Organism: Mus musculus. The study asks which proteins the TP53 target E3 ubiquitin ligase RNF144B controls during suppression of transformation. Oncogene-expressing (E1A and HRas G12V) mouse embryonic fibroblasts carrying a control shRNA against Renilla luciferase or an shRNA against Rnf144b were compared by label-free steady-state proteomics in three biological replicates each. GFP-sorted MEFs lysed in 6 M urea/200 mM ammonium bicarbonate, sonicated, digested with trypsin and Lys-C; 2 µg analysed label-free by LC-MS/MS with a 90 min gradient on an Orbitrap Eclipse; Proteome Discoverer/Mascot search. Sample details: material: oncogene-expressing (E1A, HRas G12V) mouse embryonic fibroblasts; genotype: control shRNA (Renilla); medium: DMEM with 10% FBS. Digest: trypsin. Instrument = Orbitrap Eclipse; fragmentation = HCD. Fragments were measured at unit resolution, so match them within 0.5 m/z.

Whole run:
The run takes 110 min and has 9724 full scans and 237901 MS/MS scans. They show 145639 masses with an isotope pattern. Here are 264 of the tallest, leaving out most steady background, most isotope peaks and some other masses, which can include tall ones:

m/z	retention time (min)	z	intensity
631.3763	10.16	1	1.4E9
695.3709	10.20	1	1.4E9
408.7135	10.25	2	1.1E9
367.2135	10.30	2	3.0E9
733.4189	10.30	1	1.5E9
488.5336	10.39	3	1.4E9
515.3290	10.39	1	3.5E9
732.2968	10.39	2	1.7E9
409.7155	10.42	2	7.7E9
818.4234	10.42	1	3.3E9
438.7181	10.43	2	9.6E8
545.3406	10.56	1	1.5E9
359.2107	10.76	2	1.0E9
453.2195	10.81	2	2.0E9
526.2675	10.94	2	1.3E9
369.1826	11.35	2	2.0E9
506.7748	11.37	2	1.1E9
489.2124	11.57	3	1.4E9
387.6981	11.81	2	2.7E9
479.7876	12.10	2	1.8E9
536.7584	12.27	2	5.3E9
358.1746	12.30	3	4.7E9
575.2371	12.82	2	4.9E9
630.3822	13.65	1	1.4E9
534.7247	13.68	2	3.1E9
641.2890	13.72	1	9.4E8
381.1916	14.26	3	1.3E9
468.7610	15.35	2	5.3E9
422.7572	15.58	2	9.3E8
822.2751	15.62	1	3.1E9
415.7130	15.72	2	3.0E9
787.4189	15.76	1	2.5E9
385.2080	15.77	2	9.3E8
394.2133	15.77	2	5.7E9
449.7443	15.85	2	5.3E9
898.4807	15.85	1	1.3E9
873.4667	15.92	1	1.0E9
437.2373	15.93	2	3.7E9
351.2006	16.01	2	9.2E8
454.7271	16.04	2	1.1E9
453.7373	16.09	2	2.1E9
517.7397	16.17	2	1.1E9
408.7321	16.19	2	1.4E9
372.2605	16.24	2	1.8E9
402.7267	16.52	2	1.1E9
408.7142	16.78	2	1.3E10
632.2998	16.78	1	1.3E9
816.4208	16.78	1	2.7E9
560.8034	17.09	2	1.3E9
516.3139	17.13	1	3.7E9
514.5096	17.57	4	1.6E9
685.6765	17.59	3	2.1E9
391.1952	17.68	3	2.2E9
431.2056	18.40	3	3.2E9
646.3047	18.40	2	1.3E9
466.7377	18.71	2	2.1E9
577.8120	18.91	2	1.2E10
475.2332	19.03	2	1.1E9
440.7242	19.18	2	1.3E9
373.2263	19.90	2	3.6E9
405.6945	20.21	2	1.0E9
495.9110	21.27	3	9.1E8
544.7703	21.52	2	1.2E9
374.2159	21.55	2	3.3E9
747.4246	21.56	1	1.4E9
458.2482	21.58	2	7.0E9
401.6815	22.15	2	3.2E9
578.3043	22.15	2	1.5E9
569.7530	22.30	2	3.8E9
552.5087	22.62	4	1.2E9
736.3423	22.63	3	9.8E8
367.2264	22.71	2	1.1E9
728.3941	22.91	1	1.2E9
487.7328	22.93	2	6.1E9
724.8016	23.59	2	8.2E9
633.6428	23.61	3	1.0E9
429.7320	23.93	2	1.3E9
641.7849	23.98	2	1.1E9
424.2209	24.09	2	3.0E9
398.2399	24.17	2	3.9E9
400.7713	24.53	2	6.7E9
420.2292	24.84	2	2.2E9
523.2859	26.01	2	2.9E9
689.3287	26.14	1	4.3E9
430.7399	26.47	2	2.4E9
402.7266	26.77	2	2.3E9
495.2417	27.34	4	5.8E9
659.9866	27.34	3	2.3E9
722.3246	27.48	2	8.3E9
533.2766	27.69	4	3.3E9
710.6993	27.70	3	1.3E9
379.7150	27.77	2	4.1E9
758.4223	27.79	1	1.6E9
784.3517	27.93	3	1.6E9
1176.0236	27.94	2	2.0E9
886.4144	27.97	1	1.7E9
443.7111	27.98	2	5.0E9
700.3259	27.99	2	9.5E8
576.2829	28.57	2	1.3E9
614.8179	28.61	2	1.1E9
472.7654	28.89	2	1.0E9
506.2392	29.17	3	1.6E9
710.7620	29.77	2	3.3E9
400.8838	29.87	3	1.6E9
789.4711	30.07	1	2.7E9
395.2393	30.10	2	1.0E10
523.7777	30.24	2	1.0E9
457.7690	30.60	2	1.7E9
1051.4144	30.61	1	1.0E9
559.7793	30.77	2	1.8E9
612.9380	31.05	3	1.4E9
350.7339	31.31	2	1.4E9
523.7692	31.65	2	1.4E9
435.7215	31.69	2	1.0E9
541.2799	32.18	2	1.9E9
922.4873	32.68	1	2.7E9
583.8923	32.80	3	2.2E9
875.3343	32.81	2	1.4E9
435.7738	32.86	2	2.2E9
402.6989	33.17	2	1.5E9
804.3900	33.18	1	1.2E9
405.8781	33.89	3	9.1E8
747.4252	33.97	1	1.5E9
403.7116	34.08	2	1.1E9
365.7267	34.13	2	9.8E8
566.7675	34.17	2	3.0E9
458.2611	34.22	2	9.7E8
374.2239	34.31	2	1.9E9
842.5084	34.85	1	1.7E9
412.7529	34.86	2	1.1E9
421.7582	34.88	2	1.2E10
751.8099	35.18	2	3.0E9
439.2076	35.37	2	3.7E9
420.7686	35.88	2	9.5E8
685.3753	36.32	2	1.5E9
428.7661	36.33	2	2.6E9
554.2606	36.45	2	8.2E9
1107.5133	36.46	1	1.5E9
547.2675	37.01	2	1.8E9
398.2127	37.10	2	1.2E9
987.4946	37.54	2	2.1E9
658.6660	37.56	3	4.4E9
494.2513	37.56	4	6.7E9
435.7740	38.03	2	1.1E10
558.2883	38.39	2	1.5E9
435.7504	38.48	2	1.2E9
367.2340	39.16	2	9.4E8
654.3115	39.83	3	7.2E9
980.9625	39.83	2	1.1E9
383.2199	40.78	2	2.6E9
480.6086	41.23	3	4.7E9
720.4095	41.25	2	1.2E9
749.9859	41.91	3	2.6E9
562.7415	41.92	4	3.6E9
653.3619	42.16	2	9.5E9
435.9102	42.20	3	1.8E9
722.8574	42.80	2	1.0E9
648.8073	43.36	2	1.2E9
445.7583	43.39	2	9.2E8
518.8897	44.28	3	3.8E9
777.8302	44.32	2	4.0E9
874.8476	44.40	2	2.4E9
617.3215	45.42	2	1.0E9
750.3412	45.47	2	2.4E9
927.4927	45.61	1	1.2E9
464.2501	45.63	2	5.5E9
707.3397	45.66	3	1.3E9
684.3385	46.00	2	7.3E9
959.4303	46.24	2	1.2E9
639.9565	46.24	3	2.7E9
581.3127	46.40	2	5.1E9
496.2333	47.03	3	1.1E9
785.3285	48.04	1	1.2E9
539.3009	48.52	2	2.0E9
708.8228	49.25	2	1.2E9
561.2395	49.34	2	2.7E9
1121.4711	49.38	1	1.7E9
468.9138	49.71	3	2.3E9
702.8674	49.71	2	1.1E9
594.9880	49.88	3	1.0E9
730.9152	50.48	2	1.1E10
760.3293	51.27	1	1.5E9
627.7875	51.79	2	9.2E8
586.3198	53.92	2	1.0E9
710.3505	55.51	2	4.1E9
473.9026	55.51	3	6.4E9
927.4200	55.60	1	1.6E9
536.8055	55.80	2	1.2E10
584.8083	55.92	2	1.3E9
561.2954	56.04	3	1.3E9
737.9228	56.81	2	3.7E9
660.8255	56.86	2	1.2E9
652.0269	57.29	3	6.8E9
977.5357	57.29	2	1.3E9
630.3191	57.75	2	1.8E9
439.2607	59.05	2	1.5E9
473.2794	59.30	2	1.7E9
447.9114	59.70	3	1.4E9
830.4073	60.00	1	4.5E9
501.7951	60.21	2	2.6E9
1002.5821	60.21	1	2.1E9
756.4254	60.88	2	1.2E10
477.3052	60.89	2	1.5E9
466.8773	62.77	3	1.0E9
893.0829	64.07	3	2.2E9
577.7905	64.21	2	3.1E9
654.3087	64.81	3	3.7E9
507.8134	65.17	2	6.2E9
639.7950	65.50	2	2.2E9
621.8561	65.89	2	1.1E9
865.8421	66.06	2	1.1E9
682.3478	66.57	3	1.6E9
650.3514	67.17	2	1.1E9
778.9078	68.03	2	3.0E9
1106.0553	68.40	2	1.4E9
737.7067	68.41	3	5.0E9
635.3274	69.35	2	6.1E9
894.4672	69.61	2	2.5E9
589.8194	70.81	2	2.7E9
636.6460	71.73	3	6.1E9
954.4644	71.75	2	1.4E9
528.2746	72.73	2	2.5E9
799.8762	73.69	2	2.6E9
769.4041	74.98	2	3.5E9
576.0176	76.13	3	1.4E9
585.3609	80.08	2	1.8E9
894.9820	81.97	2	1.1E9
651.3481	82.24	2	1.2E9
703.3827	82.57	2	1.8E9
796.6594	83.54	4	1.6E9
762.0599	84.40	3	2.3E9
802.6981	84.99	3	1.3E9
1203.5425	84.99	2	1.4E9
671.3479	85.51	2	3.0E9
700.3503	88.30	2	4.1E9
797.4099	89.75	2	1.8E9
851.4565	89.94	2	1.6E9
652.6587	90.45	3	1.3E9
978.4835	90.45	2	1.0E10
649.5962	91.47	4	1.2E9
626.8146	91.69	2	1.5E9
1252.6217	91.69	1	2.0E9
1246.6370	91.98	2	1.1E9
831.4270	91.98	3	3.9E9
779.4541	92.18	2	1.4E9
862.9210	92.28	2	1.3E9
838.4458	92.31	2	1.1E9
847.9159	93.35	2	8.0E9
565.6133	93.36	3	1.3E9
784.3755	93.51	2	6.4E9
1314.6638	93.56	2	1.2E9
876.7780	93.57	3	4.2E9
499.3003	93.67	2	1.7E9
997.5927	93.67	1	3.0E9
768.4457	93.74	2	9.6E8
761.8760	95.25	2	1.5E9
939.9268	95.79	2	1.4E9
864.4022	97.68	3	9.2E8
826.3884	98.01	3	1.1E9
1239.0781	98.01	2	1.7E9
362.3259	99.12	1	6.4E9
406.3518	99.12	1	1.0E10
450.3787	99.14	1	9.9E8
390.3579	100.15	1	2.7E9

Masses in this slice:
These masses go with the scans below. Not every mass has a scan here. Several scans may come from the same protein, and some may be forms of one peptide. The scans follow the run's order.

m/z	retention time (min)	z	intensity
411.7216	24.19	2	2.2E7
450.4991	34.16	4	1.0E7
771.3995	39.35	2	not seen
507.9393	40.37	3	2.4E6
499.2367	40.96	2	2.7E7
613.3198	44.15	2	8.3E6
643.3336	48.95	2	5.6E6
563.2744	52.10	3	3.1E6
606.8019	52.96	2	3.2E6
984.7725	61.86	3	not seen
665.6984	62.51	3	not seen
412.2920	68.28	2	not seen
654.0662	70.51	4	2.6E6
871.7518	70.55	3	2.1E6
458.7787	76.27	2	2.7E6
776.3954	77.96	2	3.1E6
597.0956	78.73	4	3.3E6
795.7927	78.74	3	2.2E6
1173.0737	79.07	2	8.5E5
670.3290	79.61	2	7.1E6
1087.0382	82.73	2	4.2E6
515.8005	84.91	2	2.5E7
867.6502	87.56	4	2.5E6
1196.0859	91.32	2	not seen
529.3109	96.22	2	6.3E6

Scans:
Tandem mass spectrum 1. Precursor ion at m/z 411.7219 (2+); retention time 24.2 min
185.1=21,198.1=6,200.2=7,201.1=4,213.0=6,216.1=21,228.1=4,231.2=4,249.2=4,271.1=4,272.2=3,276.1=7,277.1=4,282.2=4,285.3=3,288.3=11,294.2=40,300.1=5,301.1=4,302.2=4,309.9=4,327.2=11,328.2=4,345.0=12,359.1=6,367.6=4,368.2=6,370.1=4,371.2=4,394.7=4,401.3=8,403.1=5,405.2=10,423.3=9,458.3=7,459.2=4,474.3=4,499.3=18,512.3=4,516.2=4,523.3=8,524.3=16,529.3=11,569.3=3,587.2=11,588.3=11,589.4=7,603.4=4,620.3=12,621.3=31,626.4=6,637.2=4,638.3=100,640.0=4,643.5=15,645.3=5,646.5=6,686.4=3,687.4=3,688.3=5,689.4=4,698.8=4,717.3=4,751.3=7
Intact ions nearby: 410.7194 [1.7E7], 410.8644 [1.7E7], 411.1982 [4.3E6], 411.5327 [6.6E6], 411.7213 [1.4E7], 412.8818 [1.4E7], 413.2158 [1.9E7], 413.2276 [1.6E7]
First choice: ALDTQFK, probability 99%
Matched peaks: y2 = 294.2, y4 = 523.3, y5 = 638.3, y6 = 751.3, b2 = 185.1, b3 = 300.1, b4 = 401.3, b5 = 529.3, y2-H2O = 276.1, y3-NH3 = 405.2, y5-H2O = 620.3, y5-NH3 = 621.3, b3-H2O = 282.2

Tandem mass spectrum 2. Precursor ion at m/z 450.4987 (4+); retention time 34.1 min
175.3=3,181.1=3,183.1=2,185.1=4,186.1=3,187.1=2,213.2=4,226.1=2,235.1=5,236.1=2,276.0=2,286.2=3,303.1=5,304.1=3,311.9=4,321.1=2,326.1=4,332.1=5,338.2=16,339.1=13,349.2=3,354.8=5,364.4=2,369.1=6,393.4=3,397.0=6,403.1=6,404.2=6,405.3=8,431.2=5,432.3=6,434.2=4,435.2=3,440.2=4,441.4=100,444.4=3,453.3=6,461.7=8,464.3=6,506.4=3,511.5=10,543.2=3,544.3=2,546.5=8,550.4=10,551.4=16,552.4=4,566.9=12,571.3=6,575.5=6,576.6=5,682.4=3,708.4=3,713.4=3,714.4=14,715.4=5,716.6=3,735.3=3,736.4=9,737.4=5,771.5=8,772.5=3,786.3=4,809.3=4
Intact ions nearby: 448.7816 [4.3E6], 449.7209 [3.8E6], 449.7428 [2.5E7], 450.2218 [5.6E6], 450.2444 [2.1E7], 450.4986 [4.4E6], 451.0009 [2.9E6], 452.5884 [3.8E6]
First choice: PKPIDVQVITHHMQR, probability 99%
Matched peaks: y2 = 303.1, y3 = 434.2, y4 = 571.3, y5 = 708.4, y6(2+) = 405.3, y8(2+) = 511.5, b2 = 226.1, b5 = 551.4, b10(2+) = 546.5, b5+i = 552.4

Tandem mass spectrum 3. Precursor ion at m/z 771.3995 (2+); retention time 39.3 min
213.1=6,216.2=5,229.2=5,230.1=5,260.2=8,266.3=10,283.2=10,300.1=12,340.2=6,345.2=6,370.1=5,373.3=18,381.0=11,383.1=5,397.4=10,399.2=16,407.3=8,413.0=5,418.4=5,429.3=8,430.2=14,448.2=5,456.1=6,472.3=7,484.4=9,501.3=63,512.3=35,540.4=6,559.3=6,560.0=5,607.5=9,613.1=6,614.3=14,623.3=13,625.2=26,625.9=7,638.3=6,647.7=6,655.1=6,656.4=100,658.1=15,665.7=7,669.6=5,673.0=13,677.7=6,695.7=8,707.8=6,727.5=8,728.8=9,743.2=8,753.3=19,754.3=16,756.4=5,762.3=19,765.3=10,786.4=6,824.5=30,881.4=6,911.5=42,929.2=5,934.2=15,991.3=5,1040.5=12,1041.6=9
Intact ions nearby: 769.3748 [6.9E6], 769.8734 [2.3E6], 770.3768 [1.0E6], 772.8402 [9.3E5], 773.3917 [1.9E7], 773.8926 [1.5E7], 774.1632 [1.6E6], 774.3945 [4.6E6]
First choice: AASQGSESPLLPTQR, probability 99%
Matched peaks: y4 = 501.3, y6 = 727.5, y7 = 824.5, y8 = 911.5, y9 = 1040.5, b3 = 230.1, b4-H2O = 340.2, y5 or b7-NH3 = 614.3, p-H2O(2+) = 762.3

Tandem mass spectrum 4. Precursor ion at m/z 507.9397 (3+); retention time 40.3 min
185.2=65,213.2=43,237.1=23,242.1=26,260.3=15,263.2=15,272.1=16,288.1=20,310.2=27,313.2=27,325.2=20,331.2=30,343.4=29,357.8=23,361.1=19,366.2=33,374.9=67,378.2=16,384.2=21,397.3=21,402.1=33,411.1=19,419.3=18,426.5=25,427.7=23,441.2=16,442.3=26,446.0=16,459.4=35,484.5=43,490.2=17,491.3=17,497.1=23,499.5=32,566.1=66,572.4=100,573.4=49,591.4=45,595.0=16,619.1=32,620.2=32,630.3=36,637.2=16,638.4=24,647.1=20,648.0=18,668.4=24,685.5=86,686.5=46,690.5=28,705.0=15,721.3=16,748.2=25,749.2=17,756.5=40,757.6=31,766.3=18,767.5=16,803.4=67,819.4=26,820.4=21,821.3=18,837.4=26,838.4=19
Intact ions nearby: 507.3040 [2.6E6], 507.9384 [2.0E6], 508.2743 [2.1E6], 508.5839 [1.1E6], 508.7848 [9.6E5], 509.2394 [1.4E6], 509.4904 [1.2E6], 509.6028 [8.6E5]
First choice: EQHQNEALLQAIK, probability 99%
Matched peaks: y2 = 260.3, y3 = 331.2, y4 = 459.4, y5 = 572.4, y6 = 685.5, y6(2+) = 343.4, y7 = 756.5, b5 = 637.2, b6 = 766.3, b7 = 837.4, b7(2+) = 419.3, y3-H2O = 313.2, y4-NH3 = 442.3, b3-NH3 = 378.2, b7-H2O = 819.4, y5+i = 573.4, y6+i = 686.5

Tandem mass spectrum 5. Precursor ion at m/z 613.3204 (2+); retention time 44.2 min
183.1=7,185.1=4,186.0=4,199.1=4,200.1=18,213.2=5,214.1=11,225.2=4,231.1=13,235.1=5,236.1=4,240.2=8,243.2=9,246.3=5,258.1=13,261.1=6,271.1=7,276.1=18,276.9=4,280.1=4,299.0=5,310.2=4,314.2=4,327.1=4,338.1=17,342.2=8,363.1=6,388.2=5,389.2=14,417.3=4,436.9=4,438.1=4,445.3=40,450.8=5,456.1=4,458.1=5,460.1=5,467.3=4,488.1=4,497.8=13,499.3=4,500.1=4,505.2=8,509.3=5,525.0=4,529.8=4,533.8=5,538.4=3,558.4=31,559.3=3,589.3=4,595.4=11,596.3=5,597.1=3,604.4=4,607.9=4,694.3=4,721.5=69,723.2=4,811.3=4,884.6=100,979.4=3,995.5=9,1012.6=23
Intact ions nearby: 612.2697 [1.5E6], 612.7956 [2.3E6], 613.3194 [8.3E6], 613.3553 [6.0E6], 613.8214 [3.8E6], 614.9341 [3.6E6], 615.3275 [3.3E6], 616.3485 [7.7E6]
First choice: AAAQYYLGNVR, probability 99%
Matched peaks: y3 = 388.2, y4 = 445.3, y5 = 558.4, y6 = 721.5, y7 = 884.6, y8 = 1012.6, b3 = 214.1, b4 = 342.2, y8-NH3 = 995.5, a4 = 314.2, y5+i = 559.3

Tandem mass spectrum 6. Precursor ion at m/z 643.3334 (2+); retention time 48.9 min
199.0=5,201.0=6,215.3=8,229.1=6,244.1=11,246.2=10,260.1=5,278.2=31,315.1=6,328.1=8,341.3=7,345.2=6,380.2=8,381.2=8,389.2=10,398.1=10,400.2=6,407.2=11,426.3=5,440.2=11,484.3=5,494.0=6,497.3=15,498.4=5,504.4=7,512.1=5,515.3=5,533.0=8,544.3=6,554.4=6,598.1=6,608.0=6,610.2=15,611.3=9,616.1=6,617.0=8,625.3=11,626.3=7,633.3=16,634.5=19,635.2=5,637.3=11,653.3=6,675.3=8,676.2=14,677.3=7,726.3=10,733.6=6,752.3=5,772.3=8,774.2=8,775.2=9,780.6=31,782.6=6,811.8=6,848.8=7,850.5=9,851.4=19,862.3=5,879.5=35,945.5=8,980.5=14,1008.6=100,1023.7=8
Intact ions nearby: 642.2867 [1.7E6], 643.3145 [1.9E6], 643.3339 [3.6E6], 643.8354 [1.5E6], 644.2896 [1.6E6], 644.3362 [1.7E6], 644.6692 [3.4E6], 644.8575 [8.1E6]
First choice: RIAYEFVEMK, probability 99%
Matched peaks: y2 = 278.2, y3 = 407.2, y5 = 653.3, y7 = 945.5, b3 = 341.3, b4 = 504.4, b5 = 633.3, b6 = 780.6, b7 = 879.5, b8 = 1008.6, y2-H2O = 260.1, y3-H2O = 389.2, p-H2O(2+) = 634.5

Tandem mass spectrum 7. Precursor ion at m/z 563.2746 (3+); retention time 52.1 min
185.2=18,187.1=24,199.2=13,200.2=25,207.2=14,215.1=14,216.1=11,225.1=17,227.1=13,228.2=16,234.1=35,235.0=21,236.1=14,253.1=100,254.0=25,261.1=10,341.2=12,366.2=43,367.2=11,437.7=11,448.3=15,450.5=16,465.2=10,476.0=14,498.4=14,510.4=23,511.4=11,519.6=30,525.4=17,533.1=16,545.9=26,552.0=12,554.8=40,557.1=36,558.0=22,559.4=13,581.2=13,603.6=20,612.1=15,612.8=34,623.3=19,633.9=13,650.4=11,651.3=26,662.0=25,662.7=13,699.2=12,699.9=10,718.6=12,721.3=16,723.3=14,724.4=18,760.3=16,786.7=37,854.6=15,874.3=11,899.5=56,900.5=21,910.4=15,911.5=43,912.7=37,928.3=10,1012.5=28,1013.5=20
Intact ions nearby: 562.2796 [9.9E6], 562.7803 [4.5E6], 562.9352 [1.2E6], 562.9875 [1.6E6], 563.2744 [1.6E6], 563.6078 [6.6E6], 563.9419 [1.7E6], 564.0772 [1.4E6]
First choice: DHLVN[Deamidated]AYNHLFESK, probability 95%
Matched peaks: y2 = 234.1, y5 = 623.3, y6 = 760.3, y7 = 874.3, y7(2+) = 437.7, y9(2+) = 554.8, y11(2+) = 662.0, y12(2+) = 718.6, y13(2+) = 786.7, b2 = 253.1, b3 = 366.2, b4 = 465.2, b6 = 651.3, b8 = 928.3, a2 = 225.1, y4 or y8-H2O(2+) = 510.4, b3+i = 367.2

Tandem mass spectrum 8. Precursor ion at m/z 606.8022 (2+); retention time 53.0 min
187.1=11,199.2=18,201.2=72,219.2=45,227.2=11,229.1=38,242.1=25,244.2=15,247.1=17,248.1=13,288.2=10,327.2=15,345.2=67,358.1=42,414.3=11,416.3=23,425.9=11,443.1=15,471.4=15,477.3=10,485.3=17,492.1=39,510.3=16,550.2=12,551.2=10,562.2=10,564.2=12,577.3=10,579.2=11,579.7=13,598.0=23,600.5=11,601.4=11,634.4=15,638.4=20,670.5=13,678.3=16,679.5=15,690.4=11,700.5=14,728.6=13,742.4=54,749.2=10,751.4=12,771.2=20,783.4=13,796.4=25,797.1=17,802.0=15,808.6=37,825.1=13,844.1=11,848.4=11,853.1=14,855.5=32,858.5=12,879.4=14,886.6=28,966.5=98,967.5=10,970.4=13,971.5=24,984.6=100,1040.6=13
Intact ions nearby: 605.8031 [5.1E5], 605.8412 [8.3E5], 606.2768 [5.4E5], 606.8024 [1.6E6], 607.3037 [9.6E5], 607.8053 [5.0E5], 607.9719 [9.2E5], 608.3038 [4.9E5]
First choice: PMELYYAPTK, probability 99%
Matched peaks: y3 = 345.2, y4 = 416.3, y6 = 742.4, y7 = 855.5, y8 = 984.6, b2 = 229.1, b3 = 358.1, b4 = 471.4, b5 = 634.4, a2 = 201.2, p-H2O(2+) = 598.0

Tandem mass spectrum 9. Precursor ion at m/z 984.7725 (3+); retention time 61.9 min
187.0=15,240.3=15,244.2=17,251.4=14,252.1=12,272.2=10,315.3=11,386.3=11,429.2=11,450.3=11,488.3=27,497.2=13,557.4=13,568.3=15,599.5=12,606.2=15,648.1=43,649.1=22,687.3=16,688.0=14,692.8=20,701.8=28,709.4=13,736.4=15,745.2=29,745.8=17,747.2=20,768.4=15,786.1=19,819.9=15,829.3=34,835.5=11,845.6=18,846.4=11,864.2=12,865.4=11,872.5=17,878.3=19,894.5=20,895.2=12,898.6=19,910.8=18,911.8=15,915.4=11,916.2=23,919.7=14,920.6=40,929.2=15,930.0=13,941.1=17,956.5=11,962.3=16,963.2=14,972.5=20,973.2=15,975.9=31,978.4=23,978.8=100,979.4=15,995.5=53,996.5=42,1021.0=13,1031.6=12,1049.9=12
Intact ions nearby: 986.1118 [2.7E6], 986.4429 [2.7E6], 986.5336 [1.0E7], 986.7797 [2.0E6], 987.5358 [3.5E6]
First choice: EEGEKPDFC[Carbamidomethyl]N[Deamidated]GHSPAVTVTFVC[Carbamidomethyl]PSER at M+2, probability 50%
Matched peaks: y4 = 488.3, y6 = 747.2, y7 = 894.5, y8 = 995.5, y16(2+) = 872.5, b13(2+) = 745.2, b15(2+) = 829.3, b16(2+) = 878.3, b17(2+) = 929.2, y5 or y11(2+) = 648.1, b7-NH3 or b21(3+) = 768.4, y8+i = 996.5

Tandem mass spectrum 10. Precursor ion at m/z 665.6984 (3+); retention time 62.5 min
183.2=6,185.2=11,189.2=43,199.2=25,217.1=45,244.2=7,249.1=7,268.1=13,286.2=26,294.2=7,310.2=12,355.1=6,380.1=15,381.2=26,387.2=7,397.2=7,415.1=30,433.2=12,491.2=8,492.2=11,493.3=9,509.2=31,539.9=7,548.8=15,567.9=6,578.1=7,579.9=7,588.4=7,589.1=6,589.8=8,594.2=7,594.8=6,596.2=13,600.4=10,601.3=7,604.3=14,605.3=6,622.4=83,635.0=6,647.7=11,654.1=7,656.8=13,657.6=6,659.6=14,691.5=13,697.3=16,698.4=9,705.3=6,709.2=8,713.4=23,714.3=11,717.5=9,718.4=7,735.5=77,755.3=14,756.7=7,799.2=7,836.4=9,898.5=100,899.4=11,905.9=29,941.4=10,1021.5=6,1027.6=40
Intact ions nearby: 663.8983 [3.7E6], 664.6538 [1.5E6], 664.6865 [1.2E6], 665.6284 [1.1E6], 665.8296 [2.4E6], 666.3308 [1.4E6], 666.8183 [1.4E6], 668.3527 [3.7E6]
First choice: no peptide assigned

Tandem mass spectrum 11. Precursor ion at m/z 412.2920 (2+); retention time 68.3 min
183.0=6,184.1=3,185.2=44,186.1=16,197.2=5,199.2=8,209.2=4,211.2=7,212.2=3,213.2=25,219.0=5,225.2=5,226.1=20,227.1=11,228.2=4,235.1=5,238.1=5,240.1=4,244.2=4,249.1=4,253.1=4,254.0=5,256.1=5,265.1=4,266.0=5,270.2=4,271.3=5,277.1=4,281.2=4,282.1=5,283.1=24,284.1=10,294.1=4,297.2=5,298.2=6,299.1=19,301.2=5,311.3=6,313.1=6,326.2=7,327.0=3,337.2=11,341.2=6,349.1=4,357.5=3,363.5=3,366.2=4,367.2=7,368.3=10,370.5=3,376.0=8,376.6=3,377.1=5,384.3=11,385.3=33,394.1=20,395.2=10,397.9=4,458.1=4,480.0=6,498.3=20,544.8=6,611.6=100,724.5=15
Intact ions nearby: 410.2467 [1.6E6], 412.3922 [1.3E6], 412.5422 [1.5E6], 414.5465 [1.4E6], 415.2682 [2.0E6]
First choice: VILLLPR, probability 45%; VLLLLPR, probability 45%
The I/L forms fit the peaks equally well.
Matched peaks (top candidate): y3 = 385.3, y4 = 498.3, y5 = 611.6, y6 = 724.5, b2 = 213.2, b3 = 326.2, y3-NH3 = 368.3, a2 = 185.2, a3 = 298.2

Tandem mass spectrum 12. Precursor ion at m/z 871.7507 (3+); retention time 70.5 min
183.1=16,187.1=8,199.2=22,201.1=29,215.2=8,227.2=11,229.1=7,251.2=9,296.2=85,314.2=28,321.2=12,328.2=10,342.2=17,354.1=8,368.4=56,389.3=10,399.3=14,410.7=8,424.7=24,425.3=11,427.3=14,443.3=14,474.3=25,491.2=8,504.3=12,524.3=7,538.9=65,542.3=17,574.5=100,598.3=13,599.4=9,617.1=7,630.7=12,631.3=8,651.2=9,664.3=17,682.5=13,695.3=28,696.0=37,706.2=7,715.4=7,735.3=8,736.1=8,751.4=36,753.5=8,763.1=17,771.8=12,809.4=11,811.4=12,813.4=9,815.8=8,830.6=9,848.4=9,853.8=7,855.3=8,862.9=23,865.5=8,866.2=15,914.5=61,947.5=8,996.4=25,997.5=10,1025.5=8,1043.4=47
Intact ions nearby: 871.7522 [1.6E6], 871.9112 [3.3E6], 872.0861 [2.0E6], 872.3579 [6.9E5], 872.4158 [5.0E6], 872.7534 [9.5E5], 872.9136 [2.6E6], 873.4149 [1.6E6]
First choice: DRPSAAHIVEALELDGQC[Carbamidomethyl]C[Carbamidomethyl]GLSSK, probability 99%
Matched peaks: y3 = 321.2, y5 = 491.2, y6 = 651.2, y7 = 811.4, y9 = 996.4, b6 = 598.3, b7 = 735.3, b7(2+) = 368.4, b8 = 848.4, b8(2+) = 424.7, b9 = 947.5, b10(2+) = 538.9, b11(2+) = 574.5, b12(2+) = 630.7, b13(2+) = 695.3, b15(2+) = 809.4, b9(2+) or y5-NH3 = 474.3, y9+i = 997.5

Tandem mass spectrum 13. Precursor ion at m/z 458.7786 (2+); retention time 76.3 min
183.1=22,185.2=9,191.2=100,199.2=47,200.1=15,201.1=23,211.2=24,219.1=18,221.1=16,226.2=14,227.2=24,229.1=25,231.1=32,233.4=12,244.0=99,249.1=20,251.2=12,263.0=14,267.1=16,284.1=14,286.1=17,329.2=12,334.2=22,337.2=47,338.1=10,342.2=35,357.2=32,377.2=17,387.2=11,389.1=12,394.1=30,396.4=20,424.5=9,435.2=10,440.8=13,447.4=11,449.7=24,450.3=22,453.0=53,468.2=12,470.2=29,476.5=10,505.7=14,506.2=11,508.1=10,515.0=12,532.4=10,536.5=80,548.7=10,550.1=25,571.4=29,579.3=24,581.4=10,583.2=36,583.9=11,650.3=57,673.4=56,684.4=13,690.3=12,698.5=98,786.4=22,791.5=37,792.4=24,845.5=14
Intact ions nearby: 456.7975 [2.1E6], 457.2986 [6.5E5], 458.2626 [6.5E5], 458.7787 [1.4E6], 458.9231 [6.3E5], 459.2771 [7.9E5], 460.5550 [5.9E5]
First choice: AFDLLLPK, probability 99%
Matched peaks: y2 = 244.0, y3 = 357.2, y4 = 470.2, y5 = 583.2, y6 = 698.5, y7 = 845.5, b2 = 219.1, b3 = 334.2, b6 = 673.4, b2-H2O = 201.1, a2 = 191.2, p-H2O(2+) = 449.7

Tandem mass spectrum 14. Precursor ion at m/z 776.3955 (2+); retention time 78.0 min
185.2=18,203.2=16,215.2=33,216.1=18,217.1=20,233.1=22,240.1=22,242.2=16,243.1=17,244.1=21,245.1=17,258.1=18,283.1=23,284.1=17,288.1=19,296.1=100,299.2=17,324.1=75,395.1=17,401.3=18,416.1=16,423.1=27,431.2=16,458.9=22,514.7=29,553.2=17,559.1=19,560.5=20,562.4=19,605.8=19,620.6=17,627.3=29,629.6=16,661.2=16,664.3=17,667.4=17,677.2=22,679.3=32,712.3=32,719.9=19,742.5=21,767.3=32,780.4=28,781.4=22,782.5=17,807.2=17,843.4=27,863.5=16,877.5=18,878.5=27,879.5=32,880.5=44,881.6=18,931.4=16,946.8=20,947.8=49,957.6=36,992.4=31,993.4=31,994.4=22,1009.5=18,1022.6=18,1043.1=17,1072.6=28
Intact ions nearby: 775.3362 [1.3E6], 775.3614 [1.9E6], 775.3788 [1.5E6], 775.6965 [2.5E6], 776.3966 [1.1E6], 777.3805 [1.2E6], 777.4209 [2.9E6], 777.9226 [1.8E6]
First choice: C[Carbamidomethyl]YVGDNTDLIILR, probability 99%
Matched peaks: y2 = 288.1, y3 = 401.3, y6 = 742.5, y7 = 843.4, y8 = 957.6, y9 = 1072.6, b2 = 324.1, b3 = 423.1, a2 = 296.1, a3 = 395.1, p-H2O(2+) = 767.3

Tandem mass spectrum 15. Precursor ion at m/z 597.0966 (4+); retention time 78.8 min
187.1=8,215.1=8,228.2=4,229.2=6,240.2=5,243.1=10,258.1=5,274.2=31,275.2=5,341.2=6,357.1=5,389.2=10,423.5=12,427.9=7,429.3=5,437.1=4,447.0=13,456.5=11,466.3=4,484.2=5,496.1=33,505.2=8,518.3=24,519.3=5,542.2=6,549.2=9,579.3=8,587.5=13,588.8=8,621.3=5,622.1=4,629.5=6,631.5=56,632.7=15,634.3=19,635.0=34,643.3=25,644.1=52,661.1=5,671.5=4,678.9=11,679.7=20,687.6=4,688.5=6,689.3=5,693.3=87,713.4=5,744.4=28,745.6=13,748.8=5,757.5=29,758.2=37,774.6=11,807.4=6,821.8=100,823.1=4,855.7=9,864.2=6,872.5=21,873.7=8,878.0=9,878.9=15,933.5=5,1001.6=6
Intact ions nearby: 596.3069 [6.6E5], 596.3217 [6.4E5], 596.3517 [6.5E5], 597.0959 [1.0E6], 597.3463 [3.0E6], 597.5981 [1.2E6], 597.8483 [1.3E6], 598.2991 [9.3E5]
First choice: RVVLPTRPAPPTVEQILEDVR, probability 99%
Matched peaks: y2 = 274.2, y3 = 389.2, y4 = 518.3, y5 = 631.5, y6 = 744.4, y7 = 872.5, y8 = 1001.6, b9(2+) = 496.1, b12(2+) = 643.3, b13(2+) = 693.3, b14(2+) = 757.5, b15(2+) = 821.8, b16(2+) = 878.0, a2 = 228.2, y4+i = 519.3, y6+i = 745.6, y7+i = 873.7

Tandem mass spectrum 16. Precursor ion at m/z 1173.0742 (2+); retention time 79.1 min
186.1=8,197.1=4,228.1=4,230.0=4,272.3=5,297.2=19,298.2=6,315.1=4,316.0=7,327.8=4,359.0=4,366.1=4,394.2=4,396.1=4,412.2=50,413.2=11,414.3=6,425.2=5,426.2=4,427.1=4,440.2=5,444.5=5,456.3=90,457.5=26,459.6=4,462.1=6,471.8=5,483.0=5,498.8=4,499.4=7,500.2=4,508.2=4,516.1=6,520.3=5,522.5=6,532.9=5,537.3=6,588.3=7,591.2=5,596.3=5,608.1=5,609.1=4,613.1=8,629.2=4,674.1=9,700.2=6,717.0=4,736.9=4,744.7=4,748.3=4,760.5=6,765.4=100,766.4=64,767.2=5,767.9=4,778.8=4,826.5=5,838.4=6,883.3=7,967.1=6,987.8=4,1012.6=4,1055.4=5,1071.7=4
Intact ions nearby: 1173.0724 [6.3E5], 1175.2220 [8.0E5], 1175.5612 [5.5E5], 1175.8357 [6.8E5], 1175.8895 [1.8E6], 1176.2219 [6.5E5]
First choice: GAPAQDPVFTALAPEDPPDPSPR, probability 90%
Matched peaks: y2 = 272.3, y4 = 456.3, y7 = 765.4, b4 = 297.2, b5 = 425.2, b11 = 1055.4, y7-NH3 = 748.3, y4+i = 457.5, y7+i = 766.4

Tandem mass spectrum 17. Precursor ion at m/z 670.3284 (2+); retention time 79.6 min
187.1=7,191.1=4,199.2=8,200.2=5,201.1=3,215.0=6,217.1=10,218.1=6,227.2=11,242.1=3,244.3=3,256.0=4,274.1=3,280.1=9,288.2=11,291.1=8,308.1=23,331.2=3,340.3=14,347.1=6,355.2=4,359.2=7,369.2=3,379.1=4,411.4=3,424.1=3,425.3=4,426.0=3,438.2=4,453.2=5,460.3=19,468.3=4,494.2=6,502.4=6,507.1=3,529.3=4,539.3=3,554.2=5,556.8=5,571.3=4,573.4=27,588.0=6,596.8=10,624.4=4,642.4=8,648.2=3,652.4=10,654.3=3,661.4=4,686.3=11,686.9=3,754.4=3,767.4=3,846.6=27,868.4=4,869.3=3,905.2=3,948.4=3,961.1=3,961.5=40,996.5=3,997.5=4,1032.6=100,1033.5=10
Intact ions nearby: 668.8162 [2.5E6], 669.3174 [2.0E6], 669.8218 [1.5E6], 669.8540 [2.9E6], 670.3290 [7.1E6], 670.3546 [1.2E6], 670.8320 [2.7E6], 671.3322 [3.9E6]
First choice: FC[Carbamidomethyl]ADC[Carbamidomethyl]IITALR, probability 99%
Matched peaks: y2 = 288.2, y3 = 359.2, y4 = 460.3, y5 = 573.4, y6 = 686.3, y7 = 846.6, y8 = 961.5, y9 = 1032.6, y10(2+) = 596.8, b2 = 308.1, b3 = 379.1, b4 = 494.2, b5 = 654.3, b6 = 767.4, a2 = 280.1, p-H2O(2+) = 661.4, y9+i = 1033.5

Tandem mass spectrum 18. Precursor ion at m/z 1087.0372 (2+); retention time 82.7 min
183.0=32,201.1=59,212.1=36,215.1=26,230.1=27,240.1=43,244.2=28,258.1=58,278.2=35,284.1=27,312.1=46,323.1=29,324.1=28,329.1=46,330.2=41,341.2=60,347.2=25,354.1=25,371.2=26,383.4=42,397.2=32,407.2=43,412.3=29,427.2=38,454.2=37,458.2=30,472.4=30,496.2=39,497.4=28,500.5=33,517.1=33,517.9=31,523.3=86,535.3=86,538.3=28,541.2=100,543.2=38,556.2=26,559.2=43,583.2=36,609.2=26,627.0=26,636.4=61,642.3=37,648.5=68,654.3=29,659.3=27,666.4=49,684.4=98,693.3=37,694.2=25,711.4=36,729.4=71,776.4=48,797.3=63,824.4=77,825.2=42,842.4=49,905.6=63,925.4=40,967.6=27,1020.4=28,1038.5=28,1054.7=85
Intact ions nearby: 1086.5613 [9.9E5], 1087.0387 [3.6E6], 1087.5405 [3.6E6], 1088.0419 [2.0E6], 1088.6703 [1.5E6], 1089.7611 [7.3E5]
First choice: EAEQTLGLPITDEQIQEMK, probability 99%
Matched peaks: y2 = 278.2, y3 = 407.2, y4 = 535.3, y5 = 648.5, y6 = 776.4, y7 = 905.6, y8 = 1020.4, y11(2+) = 666.4, b2 = 201.1, b4 = 458.2, b5 = 559.2, b7 = 729.4, b8 = 842.4, b3-H2O = 312.1, b5-H2O = 541.2, b6-H2O = 654.3, b7-H2O = 711.4, b8-H2O = 824.4, b8-H2O+i = 825.2

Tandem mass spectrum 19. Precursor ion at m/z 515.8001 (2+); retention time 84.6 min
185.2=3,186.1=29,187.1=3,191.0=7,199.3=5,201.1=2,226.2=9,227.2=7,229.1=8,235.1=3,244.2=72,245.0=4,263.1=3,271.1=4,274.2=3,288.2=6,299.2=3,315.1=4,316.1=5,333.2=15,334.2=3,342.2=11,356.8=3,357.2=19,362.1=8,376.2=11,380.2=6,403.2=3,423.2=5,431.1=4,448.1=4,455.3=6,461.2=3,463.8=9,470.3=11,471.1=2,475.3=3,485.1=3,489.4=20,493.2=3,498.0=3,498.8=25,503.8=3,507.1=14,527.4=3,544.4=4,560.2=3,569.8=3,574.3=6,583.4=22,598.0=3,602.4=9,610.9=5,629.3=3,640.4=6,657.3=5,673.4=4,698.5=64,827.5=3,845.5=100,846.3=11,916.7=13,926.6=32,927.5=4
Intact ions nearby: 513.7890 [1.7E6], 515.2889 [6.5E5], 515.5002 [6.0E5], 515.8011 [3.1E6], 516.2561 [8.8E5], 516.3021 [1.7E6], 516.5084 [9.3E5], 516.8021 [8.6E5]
Relative to scan 13, this peptide measures about 114.04 Da heavier. The peaks in common include scan 13's y2, y3, y4, y5, y6 and y7. Moved by the same mass: scan 13's b2 to 333.2 (b3 here), b3 to 448.1 (b4 here).
First choice: NAFDLLLPK, probability 99%
Matched peaks: y2 = 244.2, y3 = 357.2, y4 = 470.3, y5 = 583.4, y6 = 698.5, y7 = 845.5, y7(2+) = 423.2, y8 = 916.7, b2 = 186.1, b3 = 333.2, b4 = 448.1, y2-H2O = 226.2, y7-H2O = 827.5, b3-H2O = 315.1, b3-NH3 = 316.1, b4-NH3 = 431.1, b6-NH3 = 657.3, p-H2O(2+) = 507.1, y4+i = 471.1, y7+i = 846.3

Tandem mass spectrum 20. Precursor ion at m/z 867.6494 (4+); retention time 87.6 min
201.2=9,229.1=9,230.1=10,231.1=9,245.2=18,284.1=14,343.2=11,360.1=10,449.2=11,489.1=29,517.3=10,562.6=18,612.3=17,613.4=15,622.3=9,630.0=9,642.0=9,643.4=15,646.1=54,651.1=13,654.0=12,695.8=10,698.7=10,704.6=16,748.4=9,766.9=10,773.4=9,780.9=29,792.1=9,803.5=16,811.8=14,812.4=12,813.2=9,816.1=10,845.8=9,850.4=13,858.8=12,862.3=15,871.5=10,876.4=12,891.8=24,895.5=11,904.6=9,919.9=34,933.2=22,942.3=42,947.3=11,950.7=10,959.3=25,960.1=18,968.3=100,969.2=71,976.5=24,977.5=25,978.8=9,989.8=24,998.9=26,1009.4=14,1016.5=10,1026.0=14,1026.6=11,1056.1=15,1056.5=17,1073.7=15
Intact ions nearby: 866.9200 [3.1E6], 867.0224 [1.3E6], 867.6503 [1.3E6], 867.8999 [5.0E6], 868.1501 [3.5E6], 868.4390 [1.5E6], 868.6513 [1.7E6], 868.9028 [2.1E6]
First choice: GNDETIGFEDILNDPSQSELMGEPHVMVEHK, probability 90%
Matched peaks: y2 = 284.1, y5 = 643.4, y8 = 976.5, y16(2+) = 919.9, y17(2+) = 968.3, y17(3+) = 646.1, b5 = 517.3, b15(2+) = 816.1, b6-H2O = 612.3

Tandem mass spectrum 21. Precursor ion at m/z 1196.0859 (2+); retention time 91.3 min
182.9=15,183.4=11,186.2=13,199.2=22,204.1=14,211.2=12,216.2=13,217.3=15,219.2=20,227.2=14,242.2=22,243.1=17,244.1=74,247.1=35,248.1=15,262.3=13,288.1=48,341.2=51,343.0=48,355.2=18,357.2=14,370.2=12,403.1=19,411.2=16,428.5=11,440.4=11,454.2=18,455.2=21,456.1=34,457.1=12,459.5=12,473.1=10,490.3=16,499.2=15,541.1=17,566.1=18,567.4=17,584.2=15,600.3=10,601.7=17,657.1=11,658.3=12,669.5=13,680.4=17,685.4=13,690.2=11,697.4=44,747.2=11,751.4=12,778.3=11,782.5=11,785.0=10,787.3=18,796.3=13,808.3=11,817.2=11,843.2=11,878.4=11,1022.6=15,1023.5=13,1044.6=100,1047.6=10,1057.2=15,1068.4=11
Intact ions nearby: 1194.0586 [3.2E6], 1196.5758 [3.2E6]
First choice: DQVLQLVYENGSPC[Carbamidomethyl]PSLSDLR at M+1, probability 95%
Matched peaks: y2 = 288.1, y3 = 403.1, y4 = 490.3, y6 = 690.2, y7 = 787.3, y9 = 1044.6, b2 = 244.1, b3 = 343.0, b4 = 456.1, b5 = 584.2, b6 = 697.4, b7 = 796.3, b6-NH3 = 680.4, b7-H2O = 778.3, b5-H2O or y10(2+) = 566.1, b4+i = 457.1

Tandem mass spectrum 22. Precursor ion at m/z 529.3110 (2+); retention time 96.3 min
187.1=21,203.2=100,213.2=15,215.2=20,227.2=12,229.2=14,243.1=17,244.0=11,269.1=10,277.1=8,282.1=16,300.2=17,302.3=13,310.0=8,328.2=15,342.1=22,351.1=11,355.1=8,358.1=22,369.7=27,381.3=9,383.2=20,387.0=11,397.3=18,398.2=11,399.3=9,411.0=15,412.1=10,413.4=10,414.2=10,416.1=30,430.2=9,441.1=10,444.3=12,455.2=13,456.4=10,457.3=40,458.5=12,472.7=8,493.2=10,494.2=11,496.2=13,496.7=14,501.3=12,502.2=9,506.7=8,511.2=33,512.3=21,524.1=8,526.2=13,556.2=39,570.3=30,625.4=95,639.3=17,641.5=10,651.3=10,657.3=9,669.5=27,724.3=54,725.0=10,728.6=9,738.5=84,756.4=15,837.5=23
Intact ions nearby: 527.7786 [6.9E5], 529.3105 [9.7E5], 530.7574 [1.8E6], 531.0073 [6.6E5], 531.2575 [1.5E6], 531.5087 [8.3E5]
First choice: VDIEVLSVLA, probability 99%
Matched peaks: y2 = 203.2, y3 = 302.3, b2 = 215.2, b3 = 328.2, b4 = 457.3, b5 = 556.2, b6 = 669.5, b7 = 756.4, b7-H2O = 738.5, b8-H2O = 837.5, a2 = 187.1, a3 = 300.2, b4+i = 458.5

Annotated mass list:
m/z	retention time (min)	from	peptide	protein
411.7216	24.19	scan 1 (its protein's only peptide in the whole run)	ALDTQFK	Smco1 (rests on one peptide)
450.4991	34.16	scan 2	PKPIDVQVITHHMQR	Actr3
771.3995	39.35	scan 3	AASQGSESPLLPTQR	Sh3pxd2a
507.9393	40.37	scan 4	EQHQNEALLQAIK	Ttc4
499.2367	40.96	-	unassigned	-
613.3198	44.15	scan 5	AAAQYYLGNVR	Ttc4
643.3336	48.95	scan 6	RIAYEFVEMK	Ada
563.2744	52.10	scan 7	DHLVN[Deamidated]AYNHLFESK	Fkbp3
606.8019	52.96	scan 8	PMELYYAPTK	Rnf2
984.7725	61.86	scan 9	EEGEKPDFC[Carbamidomethyl]N[Deamidated]GHSPAVTVTFVC[Carbamidomethyl]PSER at M+2 (uncertain)	Igf2r, if the peptide is right
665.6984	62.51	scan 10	unassigned	-
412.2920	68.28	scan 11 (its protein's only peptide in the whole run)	VILLLPR (I or L uncertain)	Nsun7 (rests on one peptide)
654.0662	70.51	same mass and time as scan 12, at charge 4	DRPSAAHIVEALELDGQC[Carbamidomethyl]C[Carbamidomethyl]GLSSK	Pbk
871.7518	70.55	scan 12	DRPSAAHIVEALELDGQC[Carbamidomethyl]C[Carbamidomethyl]GLSSK	Pbk
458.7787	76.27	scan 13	AFDLLLPK	Adsl
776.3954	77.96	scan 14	C[Carbamidomethyl]YVGDNTDLIILR	Adsl
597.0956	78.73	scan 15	RVVLPTRPAPPTVEQILEDVR	UPF0449 protein C19orf25 homolog (Q9D7E4)
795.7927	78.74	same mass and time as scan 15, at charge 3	RVVLPTRPAPPTVEQILEDVR	UPF0449 protein C19orf25 homolog (Q9D7E4)
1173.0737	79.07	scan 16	GAPAQDPVFTALAPEDPPDPSPR	UPF0449 protein C19orf25 homolog (Q9D7E4)
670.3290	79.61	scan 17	FC[Carbamidomethyl]ADC[Carbamidomethyl]IITALR	Rnf2
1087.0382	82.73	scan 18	EAEQTLGLPITDEQIQEMK	Adsl
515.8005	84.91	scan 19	NAFDLLLPK	Adsl
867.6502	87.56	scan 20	GNDETIGFEDILNDPSQSELMGEPHVMVEHK	Pomp
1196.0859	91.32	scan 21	DQVLQLVYENGSPC[Carbamidomethyl]PSLSDLR at M+1	Igf2r
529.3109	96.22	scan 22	VDIEVLSVLA	Adsl

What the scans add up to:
- Scans 4 and 5: 2 peptides of Tetratricopeptide repeat protein 4 (Ttc4, Q8R3H9). These scans cover residues 124-134 and 215-227 of its 386 residues.
- Scans 8 and 17: 2 peptides of E3 ubiquitin-protein ligase RING2 (Rnf2, Q9CQJ4). These scans cover residues 71-81 and 324-333 of its 336 residues.
- Scans 13, 14, 18, 19 and 22: 5 peptides of Adenylosuccinate lyase (Adsl, P54822). These scans cover residues 48-66, 113-134 and 247-256 of its 484 residues.
- Scans 15 and 16: 2 peptides of UPF0449 protein C19orf25 homolog (Q9D7E4). These scans cover residues 8-51 of its 109 residues.